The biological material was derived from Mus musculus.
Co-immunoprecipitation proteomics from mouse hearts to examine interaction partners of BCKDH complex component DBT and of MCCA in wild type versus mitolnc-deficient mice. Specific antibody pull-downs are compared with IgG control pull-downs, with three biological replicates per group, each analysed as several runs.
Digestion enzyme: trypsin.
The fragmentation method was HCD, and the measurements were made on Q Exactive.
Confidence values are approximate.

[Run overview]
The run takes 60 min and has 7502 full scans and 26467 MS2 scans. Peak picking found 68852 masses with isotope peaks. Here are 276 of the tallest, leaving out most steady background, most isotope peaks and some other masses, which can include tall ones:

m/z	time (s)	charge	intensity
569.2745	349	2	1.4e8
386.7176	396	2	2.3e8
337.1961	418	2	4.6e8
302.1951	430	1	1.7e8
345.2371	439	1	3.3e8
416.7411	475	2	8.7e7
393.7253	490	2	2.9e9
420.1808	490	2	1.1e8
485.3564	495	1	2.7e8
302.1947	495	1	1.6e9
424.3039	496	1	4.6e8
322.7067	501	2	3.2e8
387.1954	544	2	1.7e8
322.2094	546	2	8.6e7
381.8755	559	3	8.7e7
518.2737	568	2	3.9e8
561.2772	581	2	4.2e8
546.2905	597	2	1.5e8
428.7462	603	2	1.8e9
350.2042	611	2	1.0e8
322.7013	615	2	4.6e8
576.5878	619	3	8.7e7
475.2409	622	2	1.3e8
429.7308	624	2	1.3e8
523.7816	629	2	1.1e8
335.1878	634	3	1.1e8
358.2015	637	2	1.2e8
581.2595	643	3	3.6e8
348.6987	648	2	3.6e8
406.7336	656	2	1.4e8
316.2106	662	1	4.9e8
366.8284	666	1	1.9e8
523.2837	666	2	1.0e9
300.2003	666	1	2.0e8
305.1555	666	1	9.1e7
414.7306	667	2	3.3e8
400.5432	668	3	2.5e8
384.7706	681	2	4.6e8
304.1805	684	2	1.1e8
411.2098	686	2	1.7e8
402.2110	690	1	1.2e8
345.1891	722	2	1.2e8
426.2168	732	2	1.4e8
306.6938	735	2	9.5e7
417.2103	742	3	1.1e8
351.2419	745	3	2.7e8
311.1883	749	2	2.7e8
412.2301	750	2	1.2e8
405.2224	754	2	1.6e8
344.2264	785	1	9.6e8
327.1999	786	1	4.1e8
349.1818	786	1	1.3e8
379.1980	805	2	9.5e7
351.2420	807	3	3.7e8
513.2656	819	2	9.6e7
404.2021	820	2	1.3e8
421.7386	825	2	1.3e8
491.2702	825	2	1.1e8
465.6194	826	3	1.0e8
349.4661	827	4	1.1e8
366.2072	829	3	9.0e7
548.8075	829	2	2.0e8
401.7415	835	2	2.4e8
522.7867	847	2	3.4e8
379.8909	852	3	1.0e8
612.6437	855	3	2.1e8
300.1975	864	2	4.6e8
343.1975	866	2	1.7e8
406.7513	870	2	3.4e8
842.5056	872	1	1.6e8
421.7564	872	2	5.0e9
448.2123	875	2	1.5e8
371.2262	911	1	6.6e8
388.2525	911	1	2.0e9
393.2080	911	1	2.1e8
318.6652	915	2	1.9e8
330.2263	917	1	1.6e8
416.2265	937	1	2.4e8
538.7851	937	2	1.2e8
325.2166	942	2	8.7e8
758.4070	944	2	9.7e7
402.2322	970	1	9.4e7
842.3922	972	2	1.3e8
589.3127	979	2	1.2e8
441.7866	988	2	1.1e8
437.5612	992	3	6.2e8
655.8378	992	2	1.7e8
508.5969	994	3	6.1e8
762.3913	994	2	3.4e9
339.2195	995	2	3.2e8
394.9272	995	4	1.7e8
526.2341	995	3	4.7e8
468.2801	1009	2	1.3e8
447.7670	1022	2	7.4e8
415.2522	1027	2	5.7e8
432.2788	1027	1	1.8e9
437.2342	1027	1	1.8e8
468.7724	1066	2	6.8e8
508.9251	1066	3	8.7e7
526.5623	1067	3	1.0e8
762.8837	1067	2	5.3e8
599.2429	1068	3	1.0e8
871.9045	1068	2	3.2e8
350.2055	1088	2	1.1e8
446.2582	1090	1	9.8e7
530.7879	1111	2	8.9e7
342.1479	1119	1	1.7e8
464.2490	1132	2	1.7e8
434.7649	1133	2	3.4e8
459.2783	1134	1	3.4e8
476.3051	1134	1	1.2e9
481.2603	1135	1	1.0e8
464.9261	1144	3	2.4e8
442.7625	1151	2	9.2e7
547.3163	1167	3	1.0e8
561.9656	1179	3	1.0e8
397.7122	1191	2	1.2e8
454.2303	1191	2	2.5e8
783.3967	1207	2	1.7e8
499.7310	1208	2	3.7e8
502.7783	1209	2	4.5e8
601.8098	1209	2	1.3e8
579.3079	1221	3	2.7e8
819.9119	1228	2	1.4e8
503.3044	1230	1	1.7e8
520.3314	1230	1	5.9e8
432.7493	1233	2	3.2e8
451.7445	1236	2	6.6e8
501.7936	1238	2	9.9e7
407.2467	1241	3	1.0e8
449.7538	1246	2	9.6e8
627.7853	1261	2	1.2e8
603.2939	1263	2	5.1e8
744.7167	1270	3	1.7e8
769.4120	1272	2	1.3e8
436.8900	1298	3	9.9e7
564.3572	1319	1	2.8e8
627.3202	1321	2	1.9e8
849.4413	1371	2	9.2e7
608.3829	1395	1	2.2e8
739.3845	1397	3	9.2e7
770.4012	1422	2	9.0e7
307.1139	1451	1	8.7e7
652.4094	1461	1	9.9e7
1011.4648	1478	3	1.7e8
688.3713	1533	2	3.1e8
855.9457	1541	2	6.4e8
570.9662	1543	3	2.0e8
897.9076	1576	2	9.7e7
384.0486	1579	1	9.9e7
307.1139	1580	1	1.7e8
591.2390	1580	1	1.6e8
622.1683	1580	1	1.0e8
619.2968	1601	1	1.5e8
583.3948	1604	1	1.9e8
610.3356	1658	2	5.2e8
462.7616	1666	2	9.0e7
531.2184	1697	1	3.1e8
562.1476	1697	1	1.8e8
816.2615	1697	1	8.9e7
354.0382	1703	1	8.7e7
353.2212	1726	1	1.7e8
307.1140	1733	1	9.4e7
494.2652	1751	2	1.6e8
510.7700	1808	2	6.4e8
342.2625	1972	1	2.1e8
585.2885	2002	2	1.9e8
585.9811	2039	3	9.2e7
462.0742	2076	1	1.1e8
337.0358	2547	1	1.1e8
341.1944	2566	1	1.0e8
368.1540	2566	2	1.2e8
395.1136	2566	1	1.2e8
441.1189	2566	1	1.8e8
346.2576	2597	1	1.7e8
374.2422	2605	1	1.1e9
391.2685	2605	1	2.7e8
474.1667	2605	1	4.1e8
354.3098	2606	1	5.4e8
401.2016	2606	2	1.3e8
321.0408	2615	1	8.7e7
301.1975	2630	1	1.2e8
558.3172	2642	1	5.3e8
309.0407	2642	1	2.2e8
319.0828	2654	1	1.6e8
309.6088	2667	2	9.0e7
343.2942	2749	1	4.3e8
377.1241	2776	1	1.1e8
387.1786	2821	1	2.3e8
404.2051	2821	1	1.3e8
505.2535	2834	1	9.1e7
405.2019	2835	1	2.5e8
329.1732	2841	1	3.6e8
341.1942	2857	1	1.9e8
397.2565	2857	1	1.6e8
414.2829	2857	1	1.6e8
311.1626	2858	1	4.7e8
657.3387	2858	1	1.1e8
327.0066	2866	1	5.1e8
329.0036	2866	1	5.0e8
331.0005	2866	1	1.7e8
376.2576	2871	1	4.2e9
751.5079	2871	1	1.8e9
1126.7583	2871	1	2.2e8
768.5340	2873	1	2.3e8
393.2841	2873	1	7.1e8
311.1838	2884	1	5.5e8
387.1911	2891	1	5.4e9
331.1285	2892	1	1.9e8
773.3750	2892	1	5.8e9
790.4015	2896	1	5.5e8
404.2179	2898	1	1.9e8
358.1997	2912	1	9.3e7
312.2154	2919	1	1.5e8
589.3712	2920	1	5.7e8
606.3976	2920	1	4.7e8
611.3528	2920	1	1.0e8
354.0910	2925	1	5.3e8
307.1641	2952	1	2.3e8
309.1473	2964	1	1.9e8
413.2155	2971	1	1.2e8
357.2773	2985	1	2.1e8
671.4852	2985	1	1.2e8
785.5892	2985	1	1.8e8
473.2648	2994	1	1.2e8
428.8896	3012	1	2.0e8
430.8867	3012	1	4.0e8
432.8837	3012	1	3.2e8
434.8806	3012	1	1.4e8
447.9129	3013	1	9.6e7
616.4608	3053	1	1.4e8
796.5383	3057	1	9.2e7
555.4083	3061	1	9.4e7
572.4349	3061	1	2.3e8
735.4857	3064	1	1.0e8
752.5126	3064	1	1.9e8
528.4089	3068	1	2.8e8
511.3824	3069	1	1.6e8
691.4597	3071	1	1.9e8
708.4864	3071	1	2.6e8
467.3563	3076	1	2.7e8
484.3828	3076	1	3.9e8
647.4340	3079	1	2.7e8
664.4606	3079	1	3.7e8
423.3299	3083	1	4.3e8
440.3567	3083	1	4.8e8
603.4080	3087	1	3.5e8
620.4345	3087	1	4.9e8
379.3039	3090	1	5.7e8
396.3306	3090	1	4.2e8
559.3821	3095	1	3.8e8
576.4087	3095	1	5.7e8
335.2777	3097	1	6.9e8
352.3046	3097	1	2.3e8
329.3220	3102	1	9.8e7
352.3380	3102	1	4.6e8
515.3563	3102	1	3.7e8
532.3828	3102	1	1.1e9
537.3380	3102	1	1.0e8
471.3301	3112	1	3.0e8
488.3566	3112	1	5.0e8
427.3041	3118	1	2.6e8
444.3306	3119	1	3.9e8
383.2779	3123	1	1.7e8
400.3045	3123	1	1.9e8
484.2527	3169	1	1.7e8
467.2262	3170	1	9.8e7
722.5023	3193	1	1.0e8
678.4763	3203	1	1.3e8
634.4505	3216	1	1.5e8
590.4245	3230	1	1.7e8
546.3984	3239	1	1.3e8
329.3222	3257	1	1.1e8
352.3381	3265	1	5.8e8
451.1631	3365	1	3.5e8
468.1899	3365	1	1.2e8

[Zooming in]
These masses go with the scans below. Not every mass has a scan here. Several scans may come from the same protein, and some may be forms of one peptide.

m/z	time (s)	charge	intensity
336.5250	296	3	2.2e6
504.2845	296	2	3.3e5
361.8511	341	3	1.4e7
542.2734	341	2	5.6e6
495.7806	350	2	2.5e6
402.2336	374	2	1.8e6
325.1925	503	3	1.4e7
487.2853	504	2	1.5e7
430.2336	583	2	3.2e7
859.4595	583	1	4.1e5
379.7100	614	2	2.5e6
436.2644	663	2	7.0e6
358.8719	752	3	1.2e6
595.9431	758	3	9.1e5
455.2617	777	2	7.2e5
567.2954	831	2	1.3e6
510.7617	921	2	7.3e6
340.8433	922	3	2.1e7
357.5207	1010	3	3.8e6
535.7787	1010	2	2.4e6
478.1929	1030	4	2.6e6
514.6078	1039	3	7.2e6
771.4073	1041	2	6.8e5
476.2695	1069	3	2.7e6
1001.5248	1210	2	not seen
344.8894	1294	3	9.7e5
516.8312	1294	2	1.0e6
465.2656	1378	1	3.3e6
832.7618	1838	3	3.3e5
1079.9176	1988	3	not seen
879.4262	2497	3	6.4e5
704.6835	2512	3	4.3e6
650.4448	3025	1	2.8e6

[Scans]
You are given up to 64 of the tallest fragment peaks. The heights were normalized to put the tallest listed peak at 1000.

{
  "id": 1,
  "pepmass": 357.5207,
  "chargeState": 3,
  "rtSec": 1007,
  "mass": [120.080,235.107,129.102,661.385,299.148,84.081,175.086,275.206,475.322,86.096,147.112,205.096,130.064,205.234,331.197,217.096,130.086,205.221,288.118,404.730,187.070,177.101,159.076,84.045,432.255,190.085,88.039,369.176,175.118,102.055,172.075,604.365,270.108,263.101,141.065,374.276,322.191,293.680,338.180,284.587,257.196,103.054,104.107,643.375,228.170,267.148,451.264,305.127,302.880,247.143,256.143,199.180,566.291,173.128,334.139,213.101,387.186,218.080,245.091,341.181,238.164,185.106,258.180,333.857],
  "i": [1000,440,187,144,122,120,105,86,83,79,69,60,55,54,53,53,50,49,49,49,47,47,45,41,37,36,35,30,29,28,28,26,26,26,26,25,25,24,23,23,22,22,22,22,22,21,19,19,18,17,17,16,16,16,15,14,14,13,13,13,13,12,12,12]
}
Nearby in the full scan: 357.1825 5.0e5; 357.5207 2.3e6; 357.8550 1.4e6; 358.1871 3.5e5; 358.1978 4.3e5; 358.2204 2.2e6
Matched peaks:
147.112,y1 +K
275.206,y2 +K
374.276,y3 +V
475.322,y4 +T
238.164,y4²⁺
604.365,y5 +E
661.385,y6 +G
331.197,y6²⁺
404.730,y7²⁺ +F
263.101,b2 +DF
129.102,y1-H2O
130.086,y1-NH3
257.196,y2-H2O
258.180,y2-NH3
293.680,y5-H2O²⁺
643.375,y6-H2O
322.191,y6-H2O²⁺
245.091,b2-H2O
88.039,a1
235.107,a2
159.076,GE-CO internal
177.101,FG-CO internal
187.070,GE internal
205.096,FG internal
228.170,VK internal
270.108,GET-H2O internal
288.118,GET internal
334.139,FGE internal
387.186,GETV internal
84.045,immonium E-H2O
84.081,immonium K-NH3
102.055,immonium E
120.080,immonium F
Top candidate: DFFGETVKK [99%]
From: Glutathione S-transferase kappa 1 (Gstk1, Q9DCM2)

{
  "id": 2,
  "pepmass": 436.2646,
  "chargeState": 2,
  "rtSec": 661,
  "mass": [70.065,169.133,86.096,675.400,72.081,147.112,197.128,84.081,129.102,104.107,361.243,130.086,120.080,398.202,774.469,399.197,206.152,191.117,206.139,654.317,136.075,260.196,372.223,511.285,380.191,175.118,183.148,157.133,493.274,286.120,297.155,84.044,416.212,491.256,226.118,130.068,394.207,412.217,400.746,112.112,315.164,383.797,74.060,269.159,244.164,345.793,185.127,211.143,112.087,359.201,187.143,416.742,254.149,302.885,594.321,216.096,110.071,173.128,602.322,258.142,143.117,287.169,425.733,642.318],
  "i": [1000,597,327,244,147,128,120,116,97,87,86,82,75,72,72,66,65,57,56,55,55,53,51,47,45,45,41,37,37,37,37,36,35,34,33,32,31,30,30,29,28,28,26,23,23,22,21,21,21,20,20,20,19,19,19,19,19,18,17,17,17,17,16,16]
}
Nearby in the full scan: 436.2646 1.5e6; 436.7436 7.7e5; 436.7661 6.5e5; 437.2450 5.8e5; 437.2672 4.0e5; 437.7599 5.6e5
Matched peaks:
147.112,y1 +K
260.196,y2 +I
361.243,y3 +T
675.400,y7
774.469,y8 +V
197.128,b2 +PV
254.149,b3 +G
412.217,b5 +GT
511.285,b6 +V
129.102,y1-H2O
130.086,y1-NH3
394.207,b5-H2O
493.274,b6-H2O
594.321,b7-H2O
169.133,a2
216.096,GGT internal
258.142,GTV internal
315.164,VGGT internal
70.065,immonium P
72.081,immonium V
74.060,immonium T
84.081,immonium K-NH3
86.096,immonium L/I
Top candidate: PVGGTVTIK [99%]

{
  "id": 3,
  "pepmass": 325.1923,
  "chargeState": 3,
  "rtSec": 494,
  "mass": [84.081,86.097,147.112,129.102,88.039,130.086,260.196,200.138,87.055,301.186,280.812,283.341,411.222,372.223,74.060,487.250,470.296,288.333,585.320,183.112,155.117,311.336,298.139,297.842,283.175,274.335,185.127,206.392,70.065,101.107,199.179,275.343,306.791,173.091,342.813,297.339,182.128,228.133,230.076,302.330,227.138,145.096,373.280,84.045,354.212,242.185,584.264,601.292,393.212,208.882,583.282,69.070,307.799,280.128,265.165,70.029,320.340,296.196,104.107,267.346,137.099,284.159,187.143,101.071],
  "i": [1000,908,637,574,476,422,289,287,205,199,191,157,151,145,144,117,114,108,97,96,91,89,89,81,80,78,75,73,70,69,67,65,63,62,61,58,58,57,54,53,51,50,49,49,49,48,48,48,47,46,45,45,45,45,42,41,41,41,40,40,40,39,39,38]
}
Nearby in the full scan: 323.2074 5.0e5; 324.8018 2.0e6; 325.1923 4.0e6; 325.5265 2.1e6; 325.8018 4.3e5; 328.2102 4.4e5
Matched peaks:
147.112,y1 +K
74.060,y1²⁺
260.196,y2 +I
373.280,y3 +L
187.143,y3²⁺
200.138,b2 +KA
301.186,b3 +T
372.223,b4 +A
487.250,b5 +D
601.292,b6 +N
129.102,y1-H2O
130.086,y1-NH3
242.185,y2-H2O
470.296,y4-NH3
585.320,y5-NH3
182.128,b2-H2O
183.112,b2-NH3
283.175,b3-H2O
284.159,b3-NH3
354.212,b4-H2O
583.282,b6-H2O
584.264,b6-NH3
101.107,a1
145.096,AT-CO internal
173.091,AT internal
228.133,NL internal
230.076,DN internal
84.081,immonium K-NH3
86.097,immonium L/I
87.055,immonium N
88.039,immonium D
Top candidate: KATADNLIK [99%]
From: Enoyl-CoA delta isomerase 1, mitochondrial (Eci1, P42125)

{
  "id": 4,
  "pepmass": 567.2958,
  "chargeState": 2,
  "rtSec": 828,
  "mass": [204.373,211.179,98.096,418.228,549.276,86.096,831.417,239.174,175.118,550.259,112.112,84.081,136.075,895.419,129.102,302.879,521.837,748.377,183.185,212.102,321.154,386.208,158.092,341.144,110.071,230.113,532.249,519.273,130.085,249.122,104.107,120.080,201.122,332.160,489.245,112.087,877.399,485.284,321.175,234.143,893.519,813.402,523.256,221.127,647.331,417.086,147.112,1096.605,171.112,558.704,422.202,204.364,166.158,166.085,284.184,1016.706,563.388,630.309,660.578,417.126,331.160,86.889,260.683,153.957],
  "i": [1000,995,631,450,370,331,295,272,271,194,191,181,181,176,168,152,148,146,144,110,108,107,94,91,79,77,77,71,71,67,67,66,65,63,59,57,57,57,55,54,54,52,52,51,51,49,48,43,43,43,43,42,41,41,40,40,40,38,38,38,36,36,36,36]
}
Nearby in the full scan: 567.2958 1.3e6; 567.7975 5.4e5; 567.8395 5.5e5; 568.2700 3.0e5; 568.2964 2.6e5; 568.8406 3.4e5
Matched peaks:
147.112,y1 +K
234.143,y2 +S
321.175,y3 +S
418.228,y4 +P
519.273,y5 +T
647.331,y6 +Q
748.377,y7 +T
386.208,b3 +[+42.0106]-IVM
129.102,y1-H2O
130.085,y1-NH3
630.309,y6-NH3
84.081,immonium K-NH3
86.096,immonium L/I
Top candidate: [+42.0106]-IVMTQTPSSK [99%]

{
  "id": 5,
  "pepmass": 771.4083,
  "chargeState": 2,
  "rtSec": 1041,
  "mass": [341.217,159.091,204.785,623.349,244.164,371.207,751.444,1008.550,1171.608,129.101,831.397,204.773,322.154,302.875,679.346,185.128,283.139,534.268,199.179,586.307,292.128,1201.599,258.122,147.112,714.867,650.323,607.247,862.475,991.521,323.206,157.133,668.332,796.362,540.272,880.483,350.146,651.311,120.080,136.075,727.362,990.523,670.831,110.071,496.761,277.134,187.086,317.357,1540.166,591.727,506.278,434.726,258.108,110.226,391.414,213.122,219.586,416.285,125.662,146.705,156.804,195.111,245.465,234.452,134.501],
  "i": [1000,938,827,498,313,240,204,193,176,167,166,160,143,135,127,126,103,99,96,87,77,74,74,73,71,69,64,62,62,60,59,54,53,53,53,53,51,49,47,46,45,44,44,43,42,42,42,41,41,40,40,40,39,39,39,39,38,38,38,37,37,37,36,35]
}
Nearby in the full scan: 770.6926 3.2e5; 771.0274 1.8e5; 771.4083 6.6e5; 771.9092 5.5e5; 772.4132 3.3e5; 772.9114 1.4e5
Matched peaks:
147.112,y1 +K
244.164,y2 +P
341.217,y3 +P
623.349,y6 +PGQ
751.444,y7 +K
880.483,y8 +Q[+0.9840]
1008.550,y9 +Q
714.867,y12²⁺ +SWF
534.268,b4
1201.599,b10
129.101,y1-H2O
323.206,y3-H2O
991.521,y9-NH3
195.111,PP internal
258.108,QQ[+0.9840] internal
283.139,PGQ internal
120.080,immonium F
159.091,immonium W
Top candidate: LSWFQQ[+0.9840]KPGQPPK [98%]

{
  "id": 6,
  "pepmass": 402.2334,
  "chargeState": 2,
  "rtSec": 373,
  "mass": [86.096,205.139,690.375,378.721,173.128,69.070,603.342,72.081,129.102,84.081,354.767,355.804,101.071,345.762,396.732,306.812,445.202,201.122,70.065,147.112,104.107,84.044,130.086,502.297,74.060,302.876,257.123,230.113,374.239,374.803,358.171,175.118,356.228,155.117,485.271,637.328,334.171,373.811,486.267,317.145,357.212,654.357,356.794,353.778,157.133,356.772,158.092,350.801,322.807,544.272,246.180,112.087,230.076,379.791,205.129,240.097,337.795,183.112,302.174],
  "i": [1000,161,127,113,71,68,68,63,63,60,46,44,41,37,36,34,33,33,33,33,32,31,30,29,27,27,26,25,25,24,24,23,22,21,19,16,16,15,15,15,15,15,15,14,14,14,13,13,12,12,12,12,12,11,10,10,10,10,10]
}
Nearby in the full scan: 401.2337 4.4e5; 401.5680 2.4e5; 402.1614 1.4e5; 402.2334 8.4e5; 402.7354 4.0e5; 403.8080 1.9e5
Matched peaks:
147.112,y1 +K
246.180,y2 +V
374.239,y3 +Q
502.297,y4 +Q
603.342,y5 +T
690.375,y6 +S
201.122,b2 +IS
302.174,b3 +T
129.102,y1-H2O
130.086,y1-NH3
356.228,y3-H2O
357.212,y3-NH3
485.271,y4-NH3
183.112,b2-H2O
173.128,a2
230.113,TQ internal
257.123,QQ internal
317.145,STQ internal
358.171,TQQ internal
445.202,STQQ internal
72.081,immonium V
74.060,immonium T
84.044,immonium Q-NH3
84.081,immonium K-NH3
86.096,immonium L/I
101.071,immonium Q
Top candidate: ISTQQVK [99%]
From: Glutathione S-transferase kappa 1 (Gstk1, Q9DCM2)

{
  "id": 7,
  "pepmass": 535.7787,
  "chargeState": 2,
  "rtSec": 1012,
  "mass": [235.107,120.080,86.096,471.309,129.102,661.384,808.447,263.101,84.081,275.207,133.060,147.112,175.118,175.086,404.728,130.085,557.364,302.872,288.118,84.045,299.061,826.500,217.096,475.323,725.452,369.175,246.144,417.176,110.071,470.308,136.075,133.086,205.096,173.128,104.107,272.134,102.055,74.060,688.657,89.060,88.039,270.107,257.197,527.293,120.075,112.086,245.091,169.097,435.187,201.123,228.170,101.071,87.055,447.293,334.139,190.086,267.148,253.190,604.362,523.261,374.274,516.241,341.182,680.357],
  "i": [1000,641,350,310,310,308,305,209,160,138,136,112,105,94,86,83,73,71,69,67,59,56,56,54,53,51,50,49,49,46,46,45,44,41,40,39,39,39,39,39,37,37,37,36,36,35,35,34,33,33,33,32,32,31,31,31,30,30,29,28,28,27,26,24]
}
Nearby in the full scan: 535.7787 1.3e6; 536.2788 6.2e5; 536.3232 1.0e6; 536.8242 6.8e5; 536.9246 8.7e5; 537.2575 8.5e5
The same neutral mass as scan 1, in a different charge state and at about the same time. Shared peaks include that scan's b2, y1, y2, y3, y4, y5, y6 and y7²⁺.
Matched peaks:
147.112,y1 +K
275.207,y2 +K
374.274,y3 +V
475.323,y4 +T
604.362,y5 +E
661.384,y6 +G
808.447,y7 +F
404.728,y7²⁺
263.101,b2 +DF
129.102,y1-H2O
130.085,y1-NH3
257.197,y2-H2O
245.091,b2-H2O
88.039,a1
235.107,a2
173.128,TV-CO internal
201.123,TV internal
205.096,FG internal
228.170,VK internal
270.107,GET-H2O internal
288.118,GET internal
334.139,FGE internal
435.187,FGET internal
74.060,immonium T
84.045,immonium E-H2O
84.081,immonium K-NH3
102.055,immonium E
120.080,immonium F
Top candidate: DFFGETVKK [99%]
From: Glutathione S-transferase kappa 1 (Gstk1, Q9DCM2)

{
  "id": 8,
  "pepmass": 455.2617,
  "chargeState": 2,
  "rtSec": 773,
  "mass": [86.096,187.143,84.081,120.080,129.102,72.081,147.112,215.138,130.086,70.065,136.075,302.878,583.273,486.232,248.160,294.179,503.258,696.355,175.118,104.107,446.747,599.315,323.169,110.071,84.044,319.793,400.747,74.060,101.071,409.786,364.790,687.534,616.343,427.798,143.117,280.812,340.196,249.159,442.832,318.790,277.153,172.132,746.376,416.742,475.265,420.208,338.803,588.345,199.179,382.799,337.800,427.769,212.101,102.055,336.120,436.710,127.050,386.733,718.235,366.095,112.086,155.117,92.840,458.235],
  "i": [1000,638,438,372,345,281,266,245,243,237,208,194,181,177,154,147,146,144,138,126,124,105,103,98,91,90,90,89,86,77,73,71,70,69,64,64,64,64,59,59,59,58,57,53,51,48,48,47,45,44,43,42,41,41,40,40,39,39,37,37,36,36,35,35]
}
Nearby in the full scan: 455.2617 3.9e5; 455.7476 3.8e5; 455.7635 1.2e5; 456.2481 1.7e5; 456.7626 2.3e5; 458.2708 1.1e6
Matched peaks:
147.112,y1 +K
294.179,y2 +F
155.117,b1 +[+26.0157]-K
340.196,b3 +GQ
503.258,b4 +Y
616.343,b5 +I
129.102,y1-H2O
130.086,y1-NH3
277.153,y2-NH3
323.169,b3-NH3
486.232,b4-NH3
599.315,b5-NH3
746.376,b6-NH3
475.265,a4
588.345,a5
446.747,precursor-NH3²⁺
84.044,immonium Q-NH3
84.081,immonium K-NH3
86.096,immonium L/I
101.071,immonium Q
120.080,immonium F
136.075,immonium Y
Top candidate: [+26.0157]-KGQYIFK [85%]; alternatively something else [15%]
From: Glutathione S-transferase kappa 1 (Gstk1, Q9DCM2)

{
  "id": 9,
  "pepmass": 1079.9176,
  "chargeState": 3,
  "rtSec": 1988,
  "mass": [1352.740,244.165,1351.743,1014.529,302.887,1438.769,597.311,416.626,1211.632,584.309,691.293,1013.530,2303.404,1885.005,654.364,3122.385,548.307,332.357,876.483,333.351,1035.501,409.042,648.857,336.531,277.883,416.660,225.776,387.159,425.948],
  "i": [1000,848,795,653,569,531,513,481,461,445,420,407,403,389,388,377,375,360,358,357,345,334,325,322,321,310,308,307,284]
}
Matched peaks: no assignments
Top candidate: unidentified

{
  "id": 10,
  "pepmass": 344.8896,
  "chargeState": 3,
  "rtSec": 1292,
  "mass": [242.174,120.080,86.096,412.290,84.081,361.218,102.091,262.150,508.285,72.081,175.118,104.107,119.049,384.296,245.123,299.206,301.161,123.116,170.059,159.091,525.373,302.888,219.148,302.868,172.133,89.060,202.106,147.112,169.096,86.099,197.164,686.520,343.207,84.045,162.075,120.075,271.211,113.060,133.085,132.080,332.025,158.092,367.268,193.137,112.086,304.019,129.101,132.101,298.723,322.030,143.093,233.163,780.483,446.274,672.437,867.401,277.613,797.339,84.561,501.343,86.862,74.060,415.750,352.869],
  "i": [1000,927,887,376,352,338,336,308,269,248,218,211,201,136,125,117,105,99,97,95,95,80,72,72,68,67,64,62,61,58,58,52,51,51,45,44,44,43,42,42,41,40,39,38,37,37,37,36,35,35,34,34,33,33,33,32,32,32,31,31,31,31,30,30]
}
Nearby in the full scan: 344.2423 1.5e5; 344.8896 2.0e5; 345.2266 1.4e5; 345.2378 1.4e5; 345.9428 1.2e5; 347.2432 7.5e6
Matched peaks:
175.118,y1 +R
262.150,y2 +S
361.218,y3 +V
508.285,y4 +F
299.206,b3 +KGI
412.290,b4 +I
525.373,b5 +L
672.437,b6 +F
158.092,y1-NH3
245.123,y2-NH3
343.207,y3-H2O
169.096,b2-NH3
84.561,b2-H2O²⁺
271.211,a3
384.296,a4
72.081,immonium V
84.081,immonium K-NH3
86.096,immonium L/I
112.086,immonium R-NH3
120.080,immonium F
Top candidate: KGIILFVSR [99%]
From: Small ribosomal subunit protein uS2m (Mrps2, Q924T2)

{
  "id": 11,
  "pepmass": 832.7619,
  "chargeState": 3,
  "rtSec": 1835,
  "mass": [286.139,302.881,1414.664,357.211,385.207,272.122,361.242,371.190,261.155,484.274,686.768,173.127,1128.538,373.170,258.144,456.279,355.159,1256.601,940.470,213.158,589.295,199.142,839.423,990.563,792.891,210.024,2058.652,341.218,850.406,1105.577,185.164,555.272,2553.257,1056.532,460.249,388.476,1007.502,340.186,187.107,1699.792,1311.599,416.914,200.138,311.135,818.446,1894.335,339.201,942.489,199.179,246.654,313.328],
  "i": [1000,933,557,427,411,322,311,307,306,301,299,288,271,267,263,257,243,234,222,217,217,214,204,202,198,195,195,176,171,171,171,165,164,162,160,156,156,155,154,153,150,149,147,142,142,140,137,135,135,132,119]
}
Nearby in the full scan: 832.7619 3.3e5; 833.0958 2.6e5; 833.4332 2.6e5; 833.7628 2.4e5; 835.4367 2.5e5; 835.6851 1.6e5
Matched peaks:
261.155,y2 +NK
460.249,y4 +AQ
589.295,y5 +E
839.423,y7 +HL
940.470,y8 +T
1128.538,y10 +GM
1256.601,y11 +Q
1414.664,y13 +SA
792.891,y15²⁺ +GI
1699.792,y16 +D
850.406,y16²⁺
1056.532,y20²⁺
286.139,b3 +IGD
385.207,b4 +V
484.274,b5 +V
258.144,a3
357.211,a4
456.279,a5
272.122,GDV internal
371.190,GDVV internal
373.170,SIDG internal
Top candidate: IGDVVLSIDGISAQGMTHLEAQNK [99%]
From: Isoform 3 of PDZ and LIM domain protein 5 (Pdlim5, Q8CI51-3) (or a close relative)

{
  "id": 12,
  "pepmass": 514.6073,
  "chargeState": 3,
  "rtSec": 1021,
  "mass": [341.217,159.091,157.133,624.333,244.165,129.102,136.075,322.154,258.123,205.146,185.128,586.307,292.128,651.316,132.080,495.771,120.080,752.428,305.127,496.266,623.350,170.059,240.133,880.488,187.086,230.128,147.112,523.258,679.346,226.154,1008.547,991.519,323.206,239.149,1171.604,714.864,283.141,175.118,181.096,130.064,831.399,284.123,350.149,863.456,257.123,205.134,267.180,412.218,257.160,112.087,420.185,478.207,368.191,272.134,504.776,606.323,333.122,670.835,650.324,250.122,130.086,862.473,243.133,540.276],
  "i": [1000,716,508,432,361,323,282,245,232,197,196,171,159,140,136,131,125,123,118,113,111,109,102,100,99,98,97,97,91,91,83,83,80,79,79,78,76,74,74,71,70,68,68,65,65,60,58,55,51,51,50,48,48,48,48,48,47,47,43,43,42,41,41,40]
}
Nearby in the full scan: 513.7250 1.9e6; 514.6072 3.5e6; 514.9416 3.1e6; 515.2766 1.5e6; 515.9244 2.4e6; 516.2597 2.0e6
Same neutral mass as scan 5, at another charge and at about the same time. A modification may sit on another residue here, which would move the fragments between the two sites. The peaks in common include that scan's y1, y2, y3, y8, y9 and y12²⁺.
Matched peaks:
147.112,y1 +K
244.165,y2 +P
341.217,y3 +P
624.333,y6 +PGQ[+0.9840]
752.428,y7 +K
880.488,y8 +Q
1008.547,y9 +Q
504.776,y9²⁺
714.864,y12²⁺ +SWF
129.102,y1-H2O
130.086,y1-NH3
226.154,y2-H2O
323.206,y3-H2O
863.456,y8-NH3
991.519,y9-NH3
496.266,y9-NH3²⁺
284.123,PGQ[+0.9840] internal
412.218,KPGQ[+0.9840] internal
120.080,immonium F
159.091,immonium W
Top candidate: LSWFQQKPGQ[+0.9840]PPK [95%]

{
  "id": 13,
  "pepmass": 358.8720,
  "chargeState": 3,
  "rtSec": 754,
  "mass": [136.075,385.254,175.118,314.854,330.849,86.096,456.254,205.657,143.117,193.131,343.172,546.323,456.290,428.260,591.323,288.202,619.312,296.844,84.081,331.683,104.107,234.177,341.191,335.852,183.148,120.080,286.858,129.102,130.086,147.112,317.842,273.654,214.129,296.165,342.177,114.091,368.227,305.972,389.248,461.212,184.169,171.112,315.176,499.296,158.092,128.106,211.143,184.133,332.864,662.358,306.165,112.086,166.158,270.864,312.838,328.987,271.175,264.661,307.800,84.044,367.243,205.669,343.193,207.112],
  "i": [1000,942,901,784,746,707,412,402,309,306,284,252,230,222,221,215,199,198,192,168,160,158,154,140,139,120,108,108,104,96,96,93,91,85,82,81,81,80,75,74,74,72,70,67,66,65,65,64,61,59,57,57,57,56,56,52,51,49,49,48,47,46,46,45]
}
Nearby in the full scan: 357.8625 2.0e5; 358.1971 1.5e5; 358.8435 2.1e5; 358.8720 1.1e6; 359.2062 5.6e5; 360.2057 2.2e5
Matched peaks:
175.118,y1 +R
288.202,y2 +I
385.254,y3 +P
193.131,y3²⁺
456.290,y4 +A
214.129,b2 +GR
343.172,b3 +E
456.254,b4 +I
619.312,b5 +Y
158.092,y1-NH3
271.175,y2-NH3
367.243,y3-H2O
368.227,y3-NH3
315.176,a3
428.260,a4
591.323,a5
183.148,PI-CO internal
211.143,PI internal
84.044,immonium E-H2O
86.096,immonium L/I
112.086,immonium R-NH3
136.075,immonium Y
Top candidate: GREIYAPIR [99%]
From: Inactive hydroxysteroid dehydrogenase-like protein 1 (Hsdl1, Q8BTX9)

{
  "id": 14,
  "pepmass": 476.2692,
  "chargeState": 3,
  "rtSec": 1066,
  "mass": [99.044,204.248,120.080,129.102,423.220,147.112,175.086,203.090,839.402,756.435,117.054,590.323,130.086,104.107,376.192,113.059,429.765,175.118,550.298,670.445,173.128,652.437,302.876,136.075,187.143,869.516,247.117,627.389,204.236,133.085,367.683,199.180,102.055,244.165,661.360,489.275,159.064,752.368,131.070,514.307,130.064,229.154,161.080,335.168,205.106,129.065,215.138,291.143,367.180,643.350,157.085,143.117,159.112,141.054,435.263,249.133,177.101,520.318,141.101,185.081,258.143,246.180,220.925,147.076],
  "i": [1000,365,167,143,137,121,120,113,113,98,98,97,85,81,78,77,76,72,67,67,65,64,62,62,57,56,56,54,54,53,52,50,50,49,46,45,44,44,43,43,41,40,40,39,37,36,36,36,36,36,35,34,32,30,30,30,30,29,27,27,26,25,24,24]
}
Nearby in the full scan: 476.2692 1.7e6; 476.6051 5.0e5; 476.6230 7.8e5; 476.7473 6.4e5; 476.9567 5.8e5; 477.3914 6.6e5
Matched peaks:
147.112,y1 +K
244.165,y2 +P
514.307,y4 +NR
627.389,y5 +L
756.435,y6 +Q[+0.9840]
869.516,y7 +I
435.263,y7²⁺
520.318,y9²⁺ +GL
129.102,y1-H2O
130.086,y1-NH3
Top candidate: NSSVGLIQ[+0.9840]LNRPK [90%]
From: Enoyl-CoA hydratase, mitochondrial (Echs1, Q8BH95)

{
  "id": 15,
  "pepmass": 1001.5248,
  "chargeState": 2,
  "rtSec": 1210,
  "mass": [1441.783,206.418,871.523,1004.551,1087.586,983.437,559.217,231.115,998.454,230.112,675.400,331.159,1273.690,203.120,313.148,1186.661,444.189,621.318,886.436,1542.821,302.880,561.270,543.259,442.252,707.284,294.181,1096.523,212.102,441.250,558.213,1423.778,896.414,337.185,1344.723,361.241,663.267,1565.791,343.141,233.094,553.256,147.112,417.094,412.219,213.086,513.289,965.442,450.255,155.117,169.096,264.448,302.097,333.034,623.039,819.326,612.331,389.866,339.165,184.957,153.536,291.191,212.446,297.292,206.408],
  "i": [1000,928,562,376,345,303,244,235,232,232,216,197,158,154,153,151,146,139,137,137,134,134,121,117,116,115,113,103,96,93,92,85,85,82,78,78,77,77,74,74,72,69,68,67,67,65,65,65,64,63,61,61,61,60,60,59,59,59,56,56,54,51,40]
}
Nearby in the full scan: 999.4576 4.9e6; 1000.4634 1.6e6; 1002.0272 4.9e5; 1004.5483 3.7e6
Relative to scan 2, the neutral mass is about 1130.52 Da heavier. Recurring here: scan 2's y1, y3 and y7.
Matched peaks:
147.112,y1 +K
361.241,y3 +TI
675.400,y7
871.523,y9 +PV
1087.586,y11 +SE
1186.661,y12 +V
1273.690,y13 +S
1344.723,y14 +A
1441.783,y15 +P
1542.821,y16 +T
231.115,b2 +VM
561.270,b5 +TQT
1423.778,y15-H2O
543.259,b5-H2O
203.120,a2
313.148,TQT-H2O internal
331.159,TQT internal
412.219,PVGGT internal
Top candidate: VMTQTPASVSEPVGGTVTIK [99%]

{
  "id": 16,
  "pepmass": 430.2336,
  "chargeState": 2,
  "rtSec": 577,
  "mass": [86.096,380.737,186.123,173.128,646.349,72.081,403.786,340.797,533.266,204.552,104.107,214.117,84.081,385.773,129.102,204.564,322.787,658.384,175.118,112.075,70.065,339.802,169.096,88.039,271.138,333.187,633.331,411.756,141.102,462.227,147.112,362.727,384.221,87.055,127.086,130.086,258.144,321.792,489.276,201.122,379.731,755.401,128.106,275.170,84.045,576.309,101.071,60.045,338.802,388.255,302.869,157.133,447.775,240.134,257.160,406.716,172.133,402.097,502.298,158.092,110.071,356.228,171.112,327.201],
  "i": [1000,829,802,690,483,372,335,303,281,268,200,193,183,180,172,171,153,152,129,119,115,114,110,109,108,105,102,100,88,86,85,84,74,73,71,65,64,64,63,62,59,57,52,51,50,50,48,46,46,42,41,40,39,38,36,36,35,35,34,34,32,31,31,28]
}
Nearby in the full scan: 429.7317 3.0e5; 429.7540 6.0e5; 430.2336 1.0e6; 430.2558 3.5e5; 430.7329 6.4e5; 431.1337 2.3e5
Matched peaks:
175.118,y1 +R
333.187,y3 +SA
462.227,y4 +E
533.266,y5 +A
646.349,y6 +L
214.117,b2 +NV
327.201,b3 +L
158.092,y1-NH3
87.055,a1
186.123,a2
60.045,immonium S
72.081,immonium V
84.045,immonium E-H2O
86.096,immonium L/I
Top candidate: NVLAESAR [98%]
From: Glutamine amidotransferase-like class 1 domain-containing protein 3, mitochondrial (Gatd3, Q9D172)

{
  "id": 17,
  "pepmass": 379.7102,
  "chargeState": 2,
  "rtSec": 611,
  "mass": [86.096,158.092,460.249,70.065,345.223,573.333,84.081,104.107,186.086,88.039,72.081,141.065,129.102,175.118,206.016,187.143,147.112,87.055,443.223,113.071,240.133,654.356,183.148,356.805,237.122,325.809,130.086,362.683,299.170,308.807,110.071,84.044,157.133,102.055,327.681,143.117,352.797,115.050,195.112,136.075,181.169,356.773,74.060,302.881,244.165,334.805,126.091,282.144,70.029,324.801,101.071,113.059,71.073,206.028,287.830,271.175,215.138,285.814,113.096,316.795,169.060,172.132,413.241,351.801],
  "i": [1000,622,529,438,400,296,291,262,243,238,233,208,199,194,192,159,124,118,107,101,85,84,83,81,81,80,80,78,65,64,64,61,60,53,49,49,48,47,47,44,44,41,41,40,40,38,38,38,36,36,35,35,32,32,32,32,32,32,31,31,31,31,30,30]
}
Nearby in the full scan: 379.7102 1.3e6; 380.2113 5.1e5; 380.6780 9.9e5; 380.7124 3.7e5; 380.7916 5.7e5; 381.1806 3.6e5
Matched peaks:
175.118,y1 +R
345.223,y3 +GI
460.249,y4 +N[+0.9840]
573.333,y5 +L
186.086,b2 +NA
299.170,b3 +L
443.223,y4-NH3
169.060,b2-NH3
282.144,b3-NH3
87.055,a1
158.092,a2
271.175,a3
86.096,immonium L/I
Top candidate: NALN[+0.9840]GIR [95%]
From: RNA-binding protein with multiple splicing (Rbpms, Q9WVB0) (or a close relative)

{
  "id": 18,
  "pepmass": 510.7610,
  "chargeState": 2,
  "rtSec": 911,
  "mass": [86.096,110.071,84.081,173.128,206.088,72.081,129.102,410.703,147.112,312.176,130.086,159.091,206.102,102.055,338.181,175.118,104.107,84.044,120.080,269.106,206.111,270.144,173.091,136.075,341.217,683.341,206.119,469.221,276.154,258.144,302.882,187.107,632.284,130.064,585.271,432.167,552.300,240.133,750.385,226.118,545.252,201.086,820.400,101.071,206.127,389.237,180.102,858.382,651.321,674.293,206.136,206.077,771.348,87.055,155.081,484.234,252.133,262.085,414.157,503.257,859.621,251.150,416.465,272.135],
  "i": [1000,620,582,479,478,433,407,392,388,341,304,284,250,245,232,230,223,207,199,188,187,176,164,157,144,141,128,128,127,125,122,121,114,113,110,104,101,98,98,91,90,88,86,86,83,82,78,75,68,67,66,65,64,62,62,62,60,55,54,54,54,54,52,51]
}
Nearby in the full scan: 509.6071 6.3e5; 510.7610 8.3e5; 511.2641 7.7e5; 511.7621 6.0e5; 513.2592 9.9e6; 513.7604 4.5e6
Matched peaks:
147.112,y1 +K
276.154,y2 +E
389.237,y3 +L
552.300,y4 +Y
683.341,y5 +M
820.400,y6 +H
410.703,y6²⁺
338.181,b3 +SLH
469.221,b4 +M
632.284,b5 +Y
129.102,y1-H2O
130.086,y1-NH3
258.144,y2-H2O
173.128,a2
432.167,HMY internal
545.252,LHMY internal
84.044,immonium E-H2O
84.081,immonium K-NH3
86.096,immonium L/I
102.055,immonium E
110.071,immonium H
136.075,immonium Y
Top candidate: SLHMYLEK [99%]
From: Enoyl-CoA delta isomerase 1, mitochondrial (Eci1, P42125)

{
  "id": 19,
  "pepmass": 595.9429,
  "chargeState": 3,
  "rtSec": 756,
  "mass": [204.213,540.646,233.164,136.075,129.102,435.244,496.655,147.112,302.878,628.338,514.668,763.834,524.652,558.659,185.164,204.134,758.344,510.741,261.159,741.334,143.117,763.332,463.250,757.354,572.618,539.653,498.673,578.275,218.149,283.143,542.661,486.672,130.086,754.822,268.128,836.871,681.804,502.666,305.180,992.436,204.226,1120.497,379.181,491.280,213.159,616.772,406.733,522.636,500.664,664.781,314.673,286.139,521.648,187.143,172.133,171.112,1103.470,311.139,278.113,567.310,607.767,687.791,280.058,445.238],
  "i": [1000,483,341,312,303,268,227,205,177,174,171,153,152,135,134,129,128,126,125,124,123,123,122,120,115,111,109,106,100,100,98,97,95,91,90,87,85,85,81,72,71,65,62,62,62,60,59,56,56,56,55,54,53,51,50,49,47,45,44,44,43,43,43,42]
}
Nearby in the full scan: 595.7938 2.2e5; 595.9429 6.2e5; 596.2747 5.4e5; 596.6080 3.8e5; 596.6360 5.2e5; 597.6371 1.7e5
Matched peaks: no assignments
Top candidate: unidentified

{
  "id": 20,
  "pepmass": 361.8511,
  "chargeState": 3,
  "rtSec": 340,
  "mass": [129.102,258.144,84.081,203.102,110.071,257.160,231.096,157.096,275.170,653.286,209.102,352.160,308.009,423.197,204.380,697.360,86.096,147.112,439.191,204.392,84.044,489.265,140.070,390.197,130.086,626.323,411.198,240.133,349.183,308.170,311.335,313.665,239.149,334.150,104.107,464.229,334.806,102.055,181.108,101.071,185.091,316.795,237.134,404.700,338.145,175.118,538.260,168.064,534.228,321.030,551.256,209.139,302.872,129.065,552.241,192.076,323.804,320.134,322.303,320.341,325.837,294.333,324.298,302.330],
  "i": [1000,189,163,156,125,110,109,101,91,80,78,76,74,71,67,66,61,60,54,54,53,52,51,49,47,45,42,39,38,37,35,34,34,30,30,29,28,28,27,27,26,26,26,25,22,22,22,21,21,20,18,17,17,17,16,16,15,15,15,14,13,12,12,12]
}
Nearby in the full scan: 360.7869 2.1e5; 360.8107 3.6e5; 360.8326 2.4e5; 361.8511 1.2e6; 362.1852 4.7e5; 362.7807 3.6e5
Matched peaks:
147.112,y1 +K
275.170,y2 +Q
390.197,y3 +D
489.265,y4 +V
626.323,y5 +H
313.665,y5²⁺
697.360,y6 +A
349.183,y6²⁺
464.229,y8²⁺ +TE
157.096,b2 +GV
258.144,b3 +T
130.086,y1-NH3
257.160,y2-H2O
404.700,y7-H2O²⁺
240.133,b3-H2O
129.102,a2
181.108,AH-CO internal
203.102,TE-CO internal
209.102,AH internal
209.139,HV-CO internal
231.096,TE internal
237.134,HV internal
308.170,AHV internal
320.134,EAH-H2O internal
338.145,EAH internal
352.160,HVD internal
423.197,AHVD internal
439.191,TEAH internal
84.044,immonium E-H2O
84.081,immonium K-NH3
101.071,immonium Q
102.055,immonium E
110.071,immonium H
Top candidate: GVTEAHVDQK [99%]
From: Glutamine amidotransferase-like class 1 domain-containing protein 3, mitochondrial (Gatd3, Q9D172)

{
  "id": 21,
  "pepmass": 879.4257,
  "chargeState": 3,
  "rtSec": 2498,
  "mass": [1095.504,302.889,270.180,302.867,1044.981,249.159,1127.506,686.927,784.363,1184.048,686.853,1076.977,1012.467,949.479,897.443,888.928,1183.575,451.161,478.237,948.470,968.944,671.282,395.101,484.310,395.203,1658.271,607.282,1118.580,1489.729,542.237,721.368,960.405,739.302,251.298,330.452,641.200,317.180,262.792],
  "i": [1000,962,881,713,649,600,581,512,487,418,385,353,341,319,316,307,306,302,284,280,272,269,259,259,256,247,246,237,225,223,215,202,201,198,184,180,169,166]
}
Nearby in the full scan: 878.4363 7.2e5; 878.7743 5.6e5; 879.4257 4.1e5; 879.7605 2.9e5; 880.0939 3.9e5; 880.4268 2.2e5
Matched peaks:
395.203,y3 +YGR
542.237,y4 +M[+15.9949]
671.282,y5 +E
784.363,y6 +L
897.443,y7 +L
888.928,y16²⁺
968.944,y17²⁺ +C[+57.0215]
1076.977,y19²⁺ +SE
1127.506,y20²⁺ +T
1184.048,y21²⁺ +L
270.180,b3 +GVI
484.310,b5 +LT
1489.729,b15
478.237,y4-CH4SO
607.282,y5-CH4SO
1044.981,y19-CH4SO²⁺
1095.504,y20-CH4SO²⁺
Top candidate: GVILTSEC[+57.0215]PGIFSAGLDLLEM[+15.9949]YGR with a sodium ion in place of a proton (+21.982 Da); the site is not settled [40%]; alternatively something else [60%]
From: Enoyl-CoA delta isomerase 1, mitochondrial (Eci1, P42125), if the peptide is right

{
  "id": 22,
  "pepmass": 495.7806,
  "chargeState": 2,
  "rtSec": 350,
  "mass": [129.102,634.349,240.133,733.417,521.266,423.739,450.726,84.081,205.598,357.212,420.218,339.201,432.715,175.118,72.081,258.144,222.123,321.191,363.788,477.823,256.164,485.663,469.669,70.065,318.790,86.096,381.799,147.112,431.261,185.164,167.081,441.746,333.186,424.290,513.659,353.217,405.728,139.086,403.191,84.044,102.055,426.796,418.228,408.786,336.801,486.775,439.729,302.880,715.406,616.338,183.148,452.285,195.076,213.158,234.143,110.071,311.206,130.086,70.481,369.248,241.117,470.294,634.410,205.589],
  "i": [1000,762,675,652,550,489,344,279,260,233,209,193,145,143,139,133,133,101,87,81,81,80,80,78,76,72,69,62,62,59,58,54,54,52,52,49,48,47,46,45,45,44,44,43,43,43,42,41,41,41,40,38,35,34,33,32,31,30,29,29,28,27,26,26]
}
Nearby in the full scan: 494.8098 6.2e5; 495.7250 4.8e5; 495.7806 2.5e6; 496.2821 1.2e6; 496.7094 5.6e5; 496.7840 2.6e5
Matched peaks:
147.112,y1 +K
234.143,y2 +S
420.218,y3 +W
521.266,y4 +T
634.349,y5 +I
256.164,b2 +K[+27.9949]V
357.212,b3 +T
470.294,b4 +I
130.086,y1-NH3
403.191,y3-NH3
616.338,y5-H2O
339.201,b3-H2O
452.285,b4-H2O
129.102,a1
486.775,precursor-H2O²⁺
72.081,immonium V
84.081,immonium K-NH3
86.096,immonium L/I
Top candidate: K[+27.9949]VTITWSK [80%]; alternatively [+27.9949]-KVTITWSK [10%]
From: Titin (Ttn, A2ASS6)

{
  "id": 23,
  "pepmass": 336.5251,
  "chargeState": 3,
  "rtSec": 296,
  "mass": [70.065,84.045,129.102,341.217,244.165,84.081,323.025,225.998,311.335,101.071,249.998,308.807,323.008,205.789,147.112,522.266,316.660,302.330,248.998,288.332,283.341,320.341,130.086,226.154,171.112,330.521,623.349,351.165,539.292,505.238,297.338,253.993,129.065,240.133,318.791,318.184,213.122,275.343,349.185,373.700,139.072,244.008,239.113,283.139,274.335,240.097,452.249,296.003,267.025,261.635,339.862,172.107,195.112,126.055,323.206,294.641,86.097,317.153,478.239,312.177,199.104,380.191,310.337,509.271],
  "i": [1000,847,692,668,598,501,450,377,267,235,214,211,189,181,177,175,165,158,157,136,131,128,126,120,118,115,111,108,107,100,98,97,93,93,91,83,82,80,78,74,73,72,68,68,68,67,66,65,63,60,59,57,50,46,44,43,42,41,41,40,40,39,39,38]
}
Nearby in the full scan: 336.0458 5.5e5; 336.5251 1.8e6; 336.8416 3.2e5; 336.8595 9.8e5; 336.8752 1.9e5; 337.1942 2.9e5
Against scan 12, the neutral mass is about 534.25 Da lighter. Shared peaks include scan 12's y1, y2 and y3.
Matched peaks:
147.112,y1 +K
244.165,y2 +P
341.217,y3 +P
171.112,y3²⁺
623.349,y6 +PGQ
312.177,y6²⁺
539.292,b5
129.102,y1-H2O
130.086,y1-NH3
226.154,y2-H2O
323.206,y3-H2O
452.249,y4-NH3
509.271,y5-NH3
239.113,b2-H2O
240.097,b2-NH3
522.266,b5-NH3
261.635,b5-NH3²⁺
373.700,b7-H2O²⁺
101.071,a1
330.521,precursor-H2O³⁺
283.139,PGQ internal
380.191,PGQP internal
70.065,immonium P
84.045,immonium Q-NH3
84.081,immonium K-NH3
Top candidate: QQKPGQPPK [99%]
From: a variant or close relative of Igk protein (Igk, Q58EU8)

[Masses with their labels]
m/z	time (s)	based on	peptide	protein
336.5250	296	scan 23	QQKPGQPPK	a variant or close relative of Igk
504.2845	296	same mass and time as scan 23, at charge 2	QQKPGQPPK	a variant or close relative of Igk
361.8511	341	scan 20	GVTEAHVDQK	Gatd3
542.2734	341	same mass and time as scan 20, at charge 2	GVTEAHVDQK	Gatd3
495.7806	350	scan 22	K[+27.9949]VTITWSK (site uncertain)	Ttn
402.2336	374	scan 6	ISTQQVK	Gstk1
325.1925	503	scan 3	KATADNLIK	Eci1
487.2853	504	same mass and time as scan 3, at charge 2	KATADNLIK	Eci1
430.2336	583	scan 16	NVLAESAR	Gatd3
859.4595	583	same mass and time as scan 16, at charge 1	NVLAESAR	Gatd3
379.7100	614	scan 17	NALN[+0.9840]GIR	Rbpms (or a close relative)
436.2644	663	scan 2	PVGGTVTIK	-
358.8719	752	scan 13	GREIYAPIR	Hsdl1
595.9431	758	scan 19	unlabelled	-
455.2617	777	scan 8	[+26.0157]-KGQYIFK	Gstk1
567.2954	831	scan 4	[+42.0106]-IVMTQTPSSK	-
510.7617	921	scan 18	SLHMYLEK	Eci1
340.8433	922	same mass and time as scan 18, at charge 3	SLHMYLEK	Eci1
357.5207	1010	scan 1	DFFGETVKK	Gstk1
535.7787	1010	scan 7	DFFGETVKK	Gstk1
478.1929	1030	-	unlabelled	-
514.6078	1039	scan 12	LSWFQQKPGQ[+0.9840]PPK	-
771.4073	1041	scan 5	LSWFQQ[+0.9840]KPGQPPK	-
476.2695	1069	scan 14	NSSVGLIQ[+0.9840]LNRPK	Echs1
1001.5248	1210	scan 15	VMTQTPASVSEPVGGTVTIK	-
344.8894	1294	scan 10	KGIILFVSR	Mrps2
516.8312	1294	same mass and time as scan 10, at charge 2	KGIILFVSR	Mrps2
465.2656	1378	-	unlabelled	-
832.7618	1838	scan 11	IGDVVLSIDGISAQGMTHLEAQNK	Pdlim5 (or a close relative)
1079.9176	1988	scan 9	unlabelled	-
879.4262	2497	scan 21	GVILTSEC[+57.0215]PGIFSAGLDLLEM[+15.9949]YGR and a sodium ion in place of a proton (+21.982 Da), position not fixed by the fragments (only a guess)	Eci1, if the peptide is right
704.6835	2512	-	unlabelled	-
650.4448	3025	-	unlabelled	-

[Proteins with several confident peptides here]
- Scans 1, 6, 7 and 8: 3 peptides of Glutathione S-transferase kappa 1 (Gstk1, Q9DCM2). These scans cover residues 62-68, 86-94 and 159-165 of its 226 residues.
- Scans 3 and 18: 2 peptides of Enoyl-CoA delta isomerase 1, mitochondrial (Eci1, P42125). These scans cover residues 247-255 and 276-283 of its 289 residues. Scan 21 may belong here too.
- Scans 16 and 20: 2 peptides of Glutamine amidotransferase-like class 1 domain-containing protein 3, mitochondrial (Gatd3, Q9D172). These scans cover residues 102-109 and 222-231 of its 266 residues.